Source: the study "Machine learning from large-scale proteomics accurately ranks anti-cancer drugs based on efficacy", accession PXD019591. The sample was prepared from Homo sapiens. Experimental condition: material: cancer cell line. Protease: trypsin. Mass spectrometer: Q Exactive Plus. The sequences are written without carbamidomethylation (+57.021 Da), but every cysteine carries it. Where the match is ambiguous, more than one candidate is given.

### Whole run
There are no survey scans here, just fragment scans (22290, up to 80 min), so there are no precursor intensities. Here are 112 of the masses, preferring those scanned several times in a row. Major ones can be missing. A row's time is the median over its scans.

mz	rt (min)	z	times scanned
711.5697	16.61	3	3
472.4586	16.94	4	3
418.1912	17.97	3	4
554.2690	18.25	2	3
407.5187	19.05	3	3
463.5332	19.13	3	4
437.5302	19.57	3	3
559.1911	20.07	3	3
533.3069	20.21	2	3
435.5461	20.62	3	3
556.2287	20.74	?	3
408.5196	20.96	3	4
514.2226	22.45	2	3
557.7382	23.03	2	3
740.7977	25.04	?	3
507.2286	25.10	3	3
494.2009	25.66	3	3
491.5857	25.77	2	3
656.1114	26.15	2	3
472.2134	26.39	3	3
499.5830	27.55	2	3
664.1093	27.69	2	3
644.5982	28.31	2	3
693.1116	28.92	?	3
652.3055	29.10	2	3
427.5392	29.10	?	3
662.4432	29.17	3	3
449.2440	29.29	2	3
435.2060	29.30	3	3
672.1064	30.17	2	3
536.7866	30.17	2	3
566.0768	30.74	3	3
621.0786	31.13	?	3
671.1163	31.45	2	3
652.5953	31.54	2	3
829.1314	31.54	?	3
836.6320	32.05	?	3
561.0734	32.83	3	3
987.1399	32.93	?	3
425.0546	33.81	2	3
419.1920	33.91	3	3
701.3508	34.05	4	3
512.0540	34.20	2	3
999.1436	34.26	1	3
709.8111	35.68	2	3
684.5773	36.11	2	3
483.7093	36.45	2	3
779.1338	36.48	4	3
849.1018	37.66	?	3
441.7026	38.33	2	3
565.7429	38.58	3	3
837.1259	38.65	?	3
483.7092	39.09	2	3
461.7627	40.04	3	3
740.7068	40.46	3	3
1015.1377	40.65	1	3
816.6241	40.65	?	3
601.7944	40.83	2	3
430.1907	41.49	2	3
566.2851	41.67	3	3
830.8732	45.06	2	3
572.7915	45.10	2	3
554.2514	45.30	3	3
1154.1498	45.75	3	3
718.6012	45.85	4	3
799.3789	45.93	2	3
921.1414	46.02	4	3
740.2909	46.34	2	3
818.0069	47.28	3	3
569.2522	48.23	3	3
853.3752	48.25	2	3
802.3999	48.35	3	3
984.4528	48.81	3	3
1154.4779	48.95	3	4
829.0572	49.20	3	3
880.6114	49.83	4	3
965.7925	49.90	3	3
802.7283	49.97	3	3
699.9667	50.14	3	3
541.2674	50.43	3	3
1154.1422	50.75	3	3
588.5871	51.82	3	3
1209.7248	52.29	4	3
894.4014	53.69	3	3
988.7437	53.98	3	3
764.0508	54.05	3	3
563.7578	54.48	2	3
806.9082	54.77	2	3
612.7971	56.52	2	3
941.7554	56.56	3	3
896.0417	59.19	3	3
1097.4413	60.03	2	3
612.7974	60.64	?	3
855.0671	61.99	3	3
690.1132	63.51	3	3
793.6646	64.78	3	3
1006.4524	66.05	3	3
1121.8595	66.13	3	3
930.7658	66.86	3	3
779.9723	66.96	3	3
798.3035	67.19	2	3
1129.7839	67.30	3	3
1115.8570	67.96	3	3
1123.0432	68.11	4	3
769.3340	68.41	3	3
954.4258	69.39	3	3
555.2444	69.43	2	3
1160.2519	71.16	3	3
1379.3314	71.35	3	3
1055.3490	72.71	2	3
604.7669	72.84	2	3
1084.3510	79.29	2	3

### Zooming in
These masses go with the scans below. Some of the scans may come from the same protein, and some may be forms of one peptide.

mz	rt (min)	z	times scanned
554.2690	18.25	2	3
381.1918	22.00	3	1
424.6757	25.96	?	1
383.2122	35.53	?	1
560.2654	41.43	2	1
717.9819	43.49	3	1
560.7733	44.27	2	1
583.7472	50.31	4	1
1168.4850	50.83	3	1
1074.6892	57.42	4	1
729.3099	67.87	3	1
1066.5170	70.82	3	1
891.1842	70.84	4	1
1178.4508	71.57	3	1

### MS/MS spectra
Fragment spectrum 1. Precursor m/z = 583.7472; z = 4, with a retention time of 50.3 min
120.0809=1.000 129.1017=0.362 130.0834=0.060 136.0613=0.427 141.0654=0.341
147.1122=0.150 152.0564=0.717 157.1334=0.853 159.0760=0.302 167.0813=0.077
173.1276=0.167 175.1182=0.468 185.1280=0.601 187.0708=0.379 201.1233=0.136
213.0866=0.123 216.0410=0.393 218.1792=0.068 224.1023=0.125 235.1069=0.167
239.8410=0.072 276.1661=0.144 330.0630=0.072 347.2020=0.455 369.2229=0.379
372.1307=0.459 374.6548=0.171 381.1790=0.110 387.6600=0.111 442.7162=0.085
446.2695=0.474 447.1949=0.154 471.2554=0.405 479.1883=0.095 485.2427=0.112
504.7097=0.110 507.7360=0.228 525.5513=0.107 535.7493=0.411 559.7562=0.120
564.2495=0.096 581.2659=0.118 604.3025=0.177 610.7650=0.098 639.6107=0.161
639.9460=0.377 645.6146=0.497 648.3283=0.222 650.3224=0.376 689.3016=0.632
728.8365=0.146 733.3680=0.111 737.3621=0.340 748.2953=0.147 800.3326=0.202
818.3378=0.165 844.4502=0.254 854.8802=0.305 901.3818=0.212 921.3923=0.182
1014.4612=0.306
Explained peaks:
* 120.08 = F immonium
* 157.13 = a2
* 175.12 = y1
* 185.13 = b2
* 216.04 = Y(ph) immonium
* 276.17 = y2
* 347.20 = y3
* 446.27 = y4
* 479.19 = internal DPEH
* 507.74 = y8-H3PO4(2+)
* 581.27 = y9-H3PO4(2+)
* 610.77 = b11(2+)
* 689.30 = y5
* 728.84 = y12-H3PO4(2+)
* 800.33 = y6-H2O
* 818.34 = y6
* 854.88 = y14-H3PO4(2+)
* 901.38 = y7-H3PO4
* 1014.46 = y8-H3PO4
Putative peptide: IADPEHDHTGFLT[+79.9663]EY[+79.9663]VATR
Chance of being right: 0.98
Not ruled out: nothing close
Protein: Mitogen-activated protein kinase 3 (MAPK3, P27361)

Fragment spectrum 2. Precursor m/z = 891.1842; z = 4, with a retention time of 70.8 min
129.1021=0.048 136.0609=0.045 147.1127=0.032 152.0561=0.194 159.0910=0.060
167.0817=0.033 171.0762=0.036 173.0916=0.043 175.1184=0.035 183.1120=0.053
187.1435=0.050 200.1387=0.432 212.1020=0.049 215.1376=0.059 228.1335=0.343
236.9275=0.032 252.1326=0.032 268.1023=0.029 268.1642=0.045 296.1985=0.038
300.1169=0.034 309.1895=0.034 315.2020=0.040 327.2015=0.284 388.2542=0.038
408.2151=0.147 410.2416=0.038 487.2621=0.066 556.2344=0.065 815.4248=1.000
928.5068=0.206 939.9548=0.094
Explained peaks:
* 129.10 = y1-H2O
* 147.11 = y1
* 173.09 = internal AT
* 187.14 = internal TL-CO
* 200.14 = a2
* 215.14 = internal TL
* 228.13 = b2
* 309.19 = b3-H2O
* 327.20 = b3
* 388.25 = y3
* 408.22 = y7(2+)
* 410.24 = b4-H2O
* 556.23 = internal PSQDQ
* 815.42 = y7
* 928.51 = y8
* 939.95 = y17-H3PO4(2+)
Putative peptide: NLVTLATATTDAAQTLALAQDHS[+79.9663]MDIPSQDQLK
Chance of being right: 0.45
Not ruled out: nothing close
Protein: Protein Mdm4 (MDM4, O15151), if the peptide is right

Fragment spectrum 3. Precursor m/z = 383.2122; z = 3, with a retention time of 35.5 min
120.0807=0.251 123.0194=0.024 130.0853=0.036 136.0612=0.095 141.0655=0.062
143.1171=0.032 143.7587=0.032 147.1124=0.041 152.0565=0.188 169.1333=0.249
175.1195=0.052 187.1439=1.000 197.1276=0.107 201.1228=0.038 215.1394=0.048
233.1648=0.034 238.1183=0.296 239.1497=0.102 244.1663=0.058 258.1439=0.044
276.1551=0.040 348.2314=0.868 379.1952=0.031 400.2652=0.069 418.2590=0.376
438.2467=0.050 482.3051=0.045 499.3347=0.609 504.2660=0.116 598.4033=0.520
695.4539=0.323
Explained peaks:
* 130.09 = y1-NH3
* 147.11 = y1
* 187.14 = a2
* 197.13 = b2-H2O
* 215.14 = b2
* 244.17 = y2
* 348.23 = y6(2+)
* 400.27 = y3
* 418.26 = y8-H3PO4(2+)
* 482.31 = y4-NH3
* 499.33 = y4
* 598.40 = y5
* 695.45 = y6
Putative peptide: TIS[+79.9663]APVVRPK
Chance of being right: 0.98
Not ruled out: nothing close
Protein: Protein Mdm4 (MDM4, O15151)

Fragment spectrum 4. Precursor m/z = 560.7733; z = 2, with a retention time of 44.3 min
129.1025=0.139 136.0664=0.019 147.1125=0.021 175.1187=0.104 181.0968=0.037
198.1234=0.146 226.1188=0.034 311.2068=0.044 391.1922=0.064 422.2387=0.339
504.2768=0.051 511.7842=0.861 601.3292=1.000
Explained peaks:
* 175.12 = y1
* 391.19 = y3
* 422.24 = b4-H3PO4
* 504.28 = y4
* 511.78 = p-H3PO4(2+)
* 601.33 = y5
Putative peptide: [-17.0265]-QLS[+79.9663]KPLSER
Chance of being right: 0.99
Not ruled out: nothing close
Protein: Phosphofurin acidic cluster sorting protein 1 (PACS1, Q6VY07)

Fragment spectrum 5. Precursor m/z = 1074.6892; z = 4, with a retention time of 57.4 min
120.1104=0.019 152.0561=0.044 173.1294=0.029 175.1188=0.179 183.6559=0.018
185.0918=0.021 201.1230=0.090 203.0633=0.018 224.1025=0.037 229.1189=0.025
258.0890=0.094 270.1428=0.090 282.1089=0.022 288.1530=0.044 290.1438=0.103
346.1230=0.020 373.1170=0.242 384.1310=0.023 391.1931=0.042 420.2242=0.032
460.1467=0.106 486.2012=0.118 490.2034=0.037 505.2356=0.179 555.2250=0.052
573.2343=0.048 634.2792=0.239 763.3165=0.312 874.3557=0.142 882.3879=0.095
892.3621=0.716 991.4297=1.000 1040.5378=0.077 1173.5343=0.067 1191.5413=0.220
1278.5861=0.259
Explained peaks:
* 173.13 = a2
* 175.12 = y1
* 185.09 = internal SP
* 201.12 = b2
* 229.12 = internal DL
* 258.09 = internal CP
* 270.14 = b3-H2O
* 288.15 = b3
* 290.14 = y2
* 346.12 = internal SEE
* 373.12 = internal PCD
* 391.19 = y3
* 460.15 = internal SPCD
* 486.20 = internal PCDL
* 505.24 = y4
* 573.23 = internal PCDLS
* 634.28 = y5
* 763.32 = y6
* 874.36 = y7-H2O
* 882.39 = y15(2+)
* 892.36 = y7
* 991.43 = y8
* 1173.53 = y10-H2O
* 1191.54 = y10
* 1278.59 = y11
Putative peptide: LSSSEETESTQCCPGS[+79.9663]PVAQTESPCDLSSIVEEENTDR
Chance of being right: 0.35
Not ruled out: LSSSEETESTQCCPGSPVAQTES[+79.9663]PCDLSSIVEEENTDR (confidence 0.25); LSSSEETES[+79.9663]TQCCPGSPVAQTESPCDLSSIVEEENTDR (confidence 0.10); LSSS[+79.9663]EETESTQCCPGSPVAQTESPCDLSSIVEEENTDR (confidence 0.05)
The fragments leave the site open.
Protein: A-kinase anchor protein 13 (AKAP13, Q12802), if the peptide is right

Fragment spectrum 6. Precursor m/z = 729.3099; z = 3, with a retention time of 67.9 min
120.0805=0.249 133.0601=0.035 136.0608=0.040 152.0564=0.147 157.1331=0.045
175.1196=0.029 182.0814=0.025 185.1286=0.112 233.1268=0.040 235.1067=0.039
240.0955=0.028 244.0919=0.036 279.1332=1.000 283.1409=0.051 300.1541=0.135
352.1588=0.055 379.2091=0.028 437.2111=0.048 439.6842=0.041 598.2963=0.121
Explained peaks:
* 120.08 = F immonium
* 157.13 = a2
* 182.08 = y1
* 185.13 = b2
* 235.11 = internal SF
* 279.13 = y2
* 283.14 = internal PAN
* 300.15 = b3
* 437.21 = y4
Putative peptide: LADFGSASM[+15.9949]AS[+79.9663]PANSFVGTPY
Chance of being right: 0.45
Not ruled out: LADFGSASM[+15.9949]ASPANS[+79.9663]FVGTPY (confidence 0.10); LADFGSAS[+79.9663]M[+15.9949]ASPANSFVGTPY (confidence 0.10); LADFGS[+79.9663]ASM[+15.9949]ASPANSFVGTPY (confidence 0.05)
The fragments leave the site open.
Protein: Serine/threonine-protein kinase TAO1 (TAOK1, Q7L7X3) (or a close relative), if the peptide is right

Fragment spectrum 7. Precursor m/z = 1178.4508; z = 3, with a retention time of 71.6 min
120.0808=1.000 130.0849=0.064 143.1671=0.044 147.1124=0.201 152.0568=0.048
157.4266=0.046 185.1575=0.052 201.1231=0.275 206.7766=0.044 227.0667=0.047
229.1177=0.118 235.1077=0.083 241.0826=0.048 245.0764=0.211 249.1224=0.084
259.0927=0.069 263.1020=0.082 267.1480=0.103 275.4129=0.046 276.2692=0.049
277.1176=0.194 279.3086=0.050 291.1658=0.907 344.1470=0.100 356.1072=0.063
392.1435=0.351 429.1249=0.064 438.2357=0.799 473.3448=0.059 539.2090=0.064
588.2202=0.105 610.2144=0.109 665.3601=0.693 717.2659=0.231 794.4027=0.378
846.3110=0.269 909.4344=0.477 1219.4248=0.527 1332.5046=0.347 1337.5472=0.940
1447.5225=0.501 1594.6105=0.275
Explained peaks:
* 120.08 = F immonium
* 130.08 = y1-NH3
* 147.11 = y1
* 201.12 = internal DI-CO
* 227.07 = internal DE-H2O
* 229.12 = internal DI
* 235.11 = internal DF-CO
* 241.08 = internal EE-H2O
* 245.08 = internal DE
* 249.12 = internal FE-CO
* 259.09 = internal EE
* 263.10 = internal DF
* 277.12 = internal FE
* 291.17 = y3
* 344.15 = internal DID
* 392.14 = internal FED
* 438.24 = y4
* 539.21 = internal DFFE
* 588.22 = b5
* 610.21 = b10(2+)
* 665.36 = y7
* 717.27 = b6
* 794.40 = y8
* 846.31 = b7
* 909.43 = y9
* 1219.42 = b10
* 1332.50 = b11
* 1337.55 = y13-H3PO4
* 1447.52 = b12
* 1594.61 = b13
Putative peptide: KDDNDEEEEDIDFFEDIDS[+79.9663]DEDEGGLFGSK
Chance of being right: 0.90
Not ruled out: nothing close
Protein: U3 small nucleolar ribonucleoprotein protein MPP10 (MPHOSPH10, O00566)

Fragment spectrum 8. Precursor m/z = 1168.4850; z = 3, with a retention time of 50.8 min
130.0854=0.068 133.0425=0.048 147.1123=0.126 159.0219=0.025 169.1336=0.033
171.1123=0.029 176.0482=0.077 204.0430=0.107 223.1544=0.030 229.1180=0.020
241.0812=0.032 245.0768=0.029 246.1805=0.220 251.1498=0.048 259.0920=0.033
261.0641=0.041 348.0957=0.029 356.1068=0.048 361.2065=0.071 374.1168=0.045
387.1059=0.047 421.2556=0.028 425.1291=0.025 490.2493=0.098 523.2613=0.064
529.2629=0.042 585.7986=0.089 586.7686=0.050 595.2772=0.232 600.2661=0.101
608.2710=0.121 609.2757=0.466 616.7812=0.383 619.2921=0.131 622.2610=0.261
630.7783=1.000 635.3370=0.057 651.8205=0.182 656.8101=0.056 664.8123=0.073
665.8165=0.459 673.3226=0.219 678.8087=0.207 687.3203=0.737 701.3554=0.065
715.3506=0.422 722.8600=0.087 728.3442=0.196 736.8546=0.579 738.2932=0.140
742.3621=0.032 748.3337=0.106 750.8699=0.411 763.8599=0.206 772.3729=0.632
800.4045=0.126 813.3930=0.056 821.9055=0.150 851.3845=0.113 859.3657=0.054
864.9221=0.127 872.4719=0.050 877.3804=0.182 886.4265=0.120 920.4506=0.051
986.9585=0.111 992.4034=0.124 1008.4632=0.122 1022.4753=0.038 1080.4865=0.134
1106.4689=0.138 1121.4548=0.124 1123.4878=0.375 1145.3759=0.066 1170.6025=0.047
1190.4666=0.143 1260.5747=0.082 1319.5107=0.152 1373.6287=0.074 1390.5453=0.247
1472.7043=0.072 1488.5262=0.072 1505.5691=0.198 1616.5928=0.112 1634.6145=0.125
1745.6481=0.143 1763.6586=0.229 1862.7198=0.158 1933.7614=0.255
Explained peaks:
* 130.09 = y1-NH3
* 133.04 = C(cam) immonium
* 147.11 = y1
* 600.27 = y9-H2O(2+)
* 877.38 = b19(2+)
* 1106.47 = b24-NH3(2+)
* 1634.61 = b32-NH3(2+)
Putative peptide: EAPGGGSDRDTPSPGGVSESGSEDGLYECHHCAK with an M+1 precursor
Chance of being right: 0.30
Not ruled out: nothing close

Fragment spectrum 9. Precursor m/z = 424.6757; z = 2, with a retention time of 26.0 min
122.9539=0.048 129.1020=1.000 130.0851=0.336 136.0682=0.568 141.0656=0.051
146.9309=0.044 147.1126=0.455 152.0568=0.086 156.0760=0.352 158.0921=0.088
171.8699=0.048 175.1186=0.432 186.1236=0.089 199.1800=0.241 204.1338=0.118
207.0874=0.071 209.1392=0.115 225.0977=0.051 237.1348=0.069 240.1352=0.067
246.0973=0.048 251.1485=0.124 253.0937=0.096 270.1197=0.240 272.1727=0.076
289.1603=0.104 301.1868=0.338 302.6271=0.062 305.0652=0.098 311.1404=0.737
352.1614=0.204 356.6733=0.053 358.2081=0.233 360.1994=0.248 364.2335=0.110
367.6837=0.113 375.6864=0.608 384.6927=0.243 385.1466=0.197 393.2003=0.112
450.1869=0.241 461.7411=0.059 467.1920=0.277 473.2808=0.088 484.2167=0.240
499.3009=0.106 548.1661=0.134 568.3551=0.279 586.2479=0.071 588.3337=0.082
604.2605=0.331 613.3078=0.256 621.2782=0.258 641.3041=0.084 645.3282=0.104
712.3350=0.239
Explained peaks:
* 129.10 = y1-H2O
* 130.09 = y1-NH3
* 147.11 = y1
* 186.12 = y2-H2O
* 204.13 = y2
* 207.09 = b2-H3PO4
* 301.19 = y3
* 305.07 = b2
* 358.21 = y4
* 375.69 = p-H3PO4(2+)
* 450.19 = b4-H3PO4
* 548.17 = b4
* 604.26 = b6-H3PO4
* 613.31 = y6-H3PO4
Putative peptide: HS[+79.9663]WGPGK
Chance of being right: 0.99
Not ruled out: nothing close
Protein: A-kinase anchor protein 13 (AKAP13, Q12802)

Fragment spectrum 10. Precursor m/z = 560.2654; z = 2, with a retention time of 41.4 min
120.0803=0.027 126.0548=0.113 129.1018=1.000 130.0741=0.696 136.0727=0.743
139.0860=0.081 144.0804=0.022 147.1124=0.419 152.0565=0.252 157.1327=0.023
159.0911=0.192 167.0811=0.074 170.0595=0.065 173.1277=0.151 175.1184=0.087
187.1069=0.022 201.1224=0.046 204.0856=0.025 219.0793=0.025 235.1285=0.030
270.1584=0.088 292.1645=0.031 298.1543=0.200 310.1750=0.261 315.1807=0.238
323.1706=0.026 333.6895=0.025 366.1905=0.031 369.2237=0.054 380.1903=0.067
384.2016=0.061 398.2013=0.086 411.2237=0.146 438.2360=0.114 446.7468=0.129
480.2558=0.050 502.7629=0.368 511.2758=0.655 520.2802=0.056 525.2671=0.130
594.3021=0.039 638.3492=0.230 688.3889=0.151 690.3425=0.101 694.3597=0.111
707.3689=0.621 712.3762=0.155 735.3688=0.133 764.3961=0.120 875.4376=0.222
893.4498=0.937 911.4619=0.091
Explained peaks:
* 129.10 = y1-H2O
* 147.11 = y1
* 159.09 = W immonium
* 292.16 = y2-H2O
* 298.15 = b2-NH3
* 310.18 = y2
* 315.18 = b2
* 384.20 = b3-H3PO4
* 411.22 = y3
* 511.28 = p-H3PO4(2+)
* 525.27 = y4
* 638.35 = y5
* 707.37 = y6-H3PO4
* 712.38 = b6-H3PO4
* 875.44 = b7-H3PO4
* 893.45 = y7-H3PO4
Putative peptide: KWS[+79.9663]LNTYK
Chance of being right: 0.99
Not ruled out: nothing close
Protein: Arfaptin-1 (ARFIP1, P53367)

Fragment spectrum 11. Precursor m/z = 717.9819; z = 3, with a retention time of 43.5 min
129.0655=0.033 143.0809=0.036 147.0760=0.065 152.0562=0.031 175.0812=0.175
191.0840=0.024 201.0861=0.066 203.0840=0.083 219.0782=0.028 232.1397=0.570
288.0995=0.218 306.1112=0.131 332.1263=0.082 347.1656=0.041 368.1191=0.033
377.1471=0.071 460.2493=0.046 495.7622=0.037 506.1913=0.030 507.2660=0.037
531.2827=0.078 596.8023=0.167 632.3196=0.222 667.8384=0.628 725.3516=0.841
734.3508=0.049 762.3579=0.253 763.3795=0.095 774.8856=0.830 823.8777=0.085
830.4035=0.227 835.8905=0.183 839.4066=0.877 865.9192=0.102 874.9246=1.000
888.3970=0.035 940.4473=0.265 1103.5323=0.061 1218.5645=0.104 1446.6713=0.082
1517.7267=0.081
Explained peaks:
* 143.08 = internal AA
* 147.08 = a2
* 191.08 = internal SM-CO
* 201.09 = internal AE
* 203.08 = internal MA
* 219.08 = internal SM
* 232.14 = y2
* 288.10 = b3-H2O
* 306.11 = b3
* 332.13 = internal MAE
* 347.17 = y3
* 377.15 = b4
* 460.25 = y4
* 495.76 = y9-H3PO4(2+)
* 506.19 = b5
* 531.28 = y10-H3PO4(2+)
* 596.80 = y11-H3PO4(2+)
* 632.32 = y12-H3PO4(2+)
* 667.84 = y13-H3PO4(2+)
* 725.35 = y14-H3PO4(2+)
* 763.38 = y7-H3PO4
* 774.89 = y15-H3PO4(2+)
* 823.88 = y15(2+)
* 839.41 = y16-H3PO4(2+)
* 874.92 = y17-H3PO4(2+)
* 888.40 = y16(2+)
* 940.45 = y18-H3PO4(2+)
Putative peptide: SSMAEVDAAMAARPHS[+79.9663]IDGR
Chance of being right: 0.99
Not ruled out: nothing close
Protein: Heterogeneous nuclear ribonucleoproteins A2/B1 (HNRNPA2B1, P22626)

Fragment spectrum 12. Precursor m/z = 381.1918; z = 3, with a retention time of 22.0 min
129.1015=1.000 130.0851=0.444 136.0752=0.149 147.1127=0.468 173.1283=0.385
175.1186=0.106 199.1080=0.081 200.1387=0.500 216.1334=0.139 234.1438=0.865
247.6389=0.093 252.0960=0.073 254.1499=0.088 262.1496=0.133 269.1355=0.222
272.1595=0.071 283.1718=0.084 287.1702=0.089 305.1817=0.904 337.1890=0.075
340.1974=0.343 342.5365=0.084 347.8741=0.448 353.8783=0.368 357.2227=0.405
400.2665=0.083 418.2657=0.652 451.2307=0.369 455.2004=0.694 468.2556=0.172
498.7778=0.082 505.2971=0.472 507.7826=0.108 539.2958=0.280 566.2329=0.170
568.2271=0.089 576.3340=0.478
Explained peaks:
* 129.10 = y1-H2O
* 130.09 = y1-NH3
* 147.11 = y1
* 200.14 = b2
* 216.13 = y2-H2O
* 234.14 = y2
* 254.15 = internal ASL-H2O
* 272.16 = internal ASL
* 287.17 = y3-H2O
* 305.18 = y3
* 340.20 = b4-H3PO4
* 418.27 = y4
* 468.26 = b5-H3PO4
* 505.30 = y5
* 539.30 = b6-H3PO4
* 566.23 = b5
* 576.33 = y6
Putative peptide: KAS[+79.9663]AQASLASK
Chance of being right: 0.99
Not ruled out: nothing close
Protein: Pericentriolar material 1 protein (PCM1, Q15154)

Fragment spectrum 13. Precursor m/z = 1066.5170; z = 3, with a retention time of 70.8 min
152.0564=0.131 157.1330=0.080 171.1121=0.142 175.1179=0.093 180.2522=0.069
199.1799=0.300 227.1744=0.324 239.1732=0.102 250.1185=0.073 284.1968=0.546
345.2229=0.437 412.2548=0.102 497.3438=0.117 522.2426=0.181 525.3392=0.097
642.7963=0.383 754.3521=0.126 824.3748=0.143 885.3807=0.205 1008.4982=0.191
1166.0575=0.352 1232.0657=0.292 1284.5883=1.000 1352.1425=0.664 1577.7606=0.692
Explained peaks:
* 171.11 = b2
* 175.12 = y1
* 199.18 = internal LL-CO
* 227.17 = internal LL
* 284.20 = b3
* 345.22 = y3
* 497.34 = a6
* 522.24 = y9(2+)
* 525.34 = b6
* 642.80 = y12(2+)
* 1008.50 = y20-H3PO4(2+)
* 1166.06 = y23-H3PO4(2+)
* 1284.59 = y12
* 1352.14 = y27-H3PO4(2+)
* 1577.76 = y15
Putative peptide: LGLLGALMAEDGVRGS[+79.9663]PPVPSGPPMEEDGLR
Chance of being right: 0.90
Not ruled out: nothing close
Protein: Sentrin-specific protease 3 (SENP3, Q9H4L4)

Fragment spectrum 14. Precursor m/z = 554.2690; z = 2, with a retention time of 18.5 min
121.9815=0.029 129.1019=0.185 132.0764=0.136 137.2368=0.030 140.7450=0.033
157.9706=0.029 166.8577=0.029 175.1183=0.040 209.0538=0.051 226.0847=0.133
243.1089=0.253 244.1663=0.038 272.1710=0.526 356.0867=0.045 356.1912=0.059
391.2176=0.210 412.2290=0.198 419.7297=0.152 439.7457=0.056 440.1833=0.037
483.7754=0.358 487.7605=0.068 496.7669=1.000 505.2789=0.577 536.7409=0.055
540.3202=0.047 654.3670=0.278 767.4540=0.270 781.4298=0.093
Explained peaks:
* 175.12 = y1
* 226.08 = b2-NH3
* 243.11 = b2
* 272.17 = y2
* 356.19 = b3
* 412.23 = y4-H3PO4
* 505.28 = p-H3PO4(2+)
* 540.32 = y5-H3PO4
* 654.37 = y6-H3PO4
* 767.45 = y7-H3PO4
Putative peptide: NQINKAS[+79.9663]PR
Chance of being right: 0.99
Not ruled out: nothing close
Protein: Translocon-associated protein subunit alpha (SSR1, P43307)

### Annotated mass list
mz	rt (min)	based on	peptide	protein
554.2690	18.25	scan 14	NQINKAS[+79.9663]PR	SSR1
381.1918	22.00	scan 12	KAS[+79.9663]AQASLASK	PCM1
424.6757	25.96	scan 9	HS[+79.9663]WGPGK	AKAP13
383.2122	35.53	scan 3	TIS[+79.9663]APVVRPK	MDM4
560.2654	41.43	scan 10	KWS[+79.9663]LNTYK	ARFIP1
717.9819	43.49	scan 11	SSMAEVDAAMAARPHS[+79.9663]IDGR	HNRNPA2B1
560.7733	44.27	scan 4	[-17.0265]-QLS[+79.9663]KPLSER	PACS1
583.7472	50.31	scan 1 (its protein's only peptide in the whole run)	IADPEHDHTGFLT[+79.9663]EY[+79.9663]VATR	MAPK3 (rests on one peptide)
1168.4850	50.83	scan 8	EAPGGGSDRDTPSPGGVSESGSEDGLYECHHCAK with an M+1 precursor (only a guess)	-
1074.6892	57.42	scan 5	LSSSEETESTQCCPGS[+79.9663]PVAQTESPCDLSSIVEEENTDR (only a guess)	AKAP13, if the peptide is right
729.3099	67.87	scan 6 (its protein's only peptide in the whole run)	LADFGSASM[+15.9949]AS[+79.9663]PANSFVGTPY (only a guess)	TAOK1 (or a close relative), if the peptide is right (rests on one peptide)
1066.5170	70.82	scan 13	LGLLGALMAEDGVRGS[+79.9663]PPVPSGPPMEEDGLR	SENP3
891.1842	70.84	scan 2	NLVTLATATTDAAQTLALAQDHS[+79.9663]MDIPSQDQLK (only a guess)	MDM4, if the peptide is right
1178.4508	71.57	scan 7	KDDNDEEEEDIDFFEDIDS[+79.9663]DEDEGGLFGSK	MPHOSPH10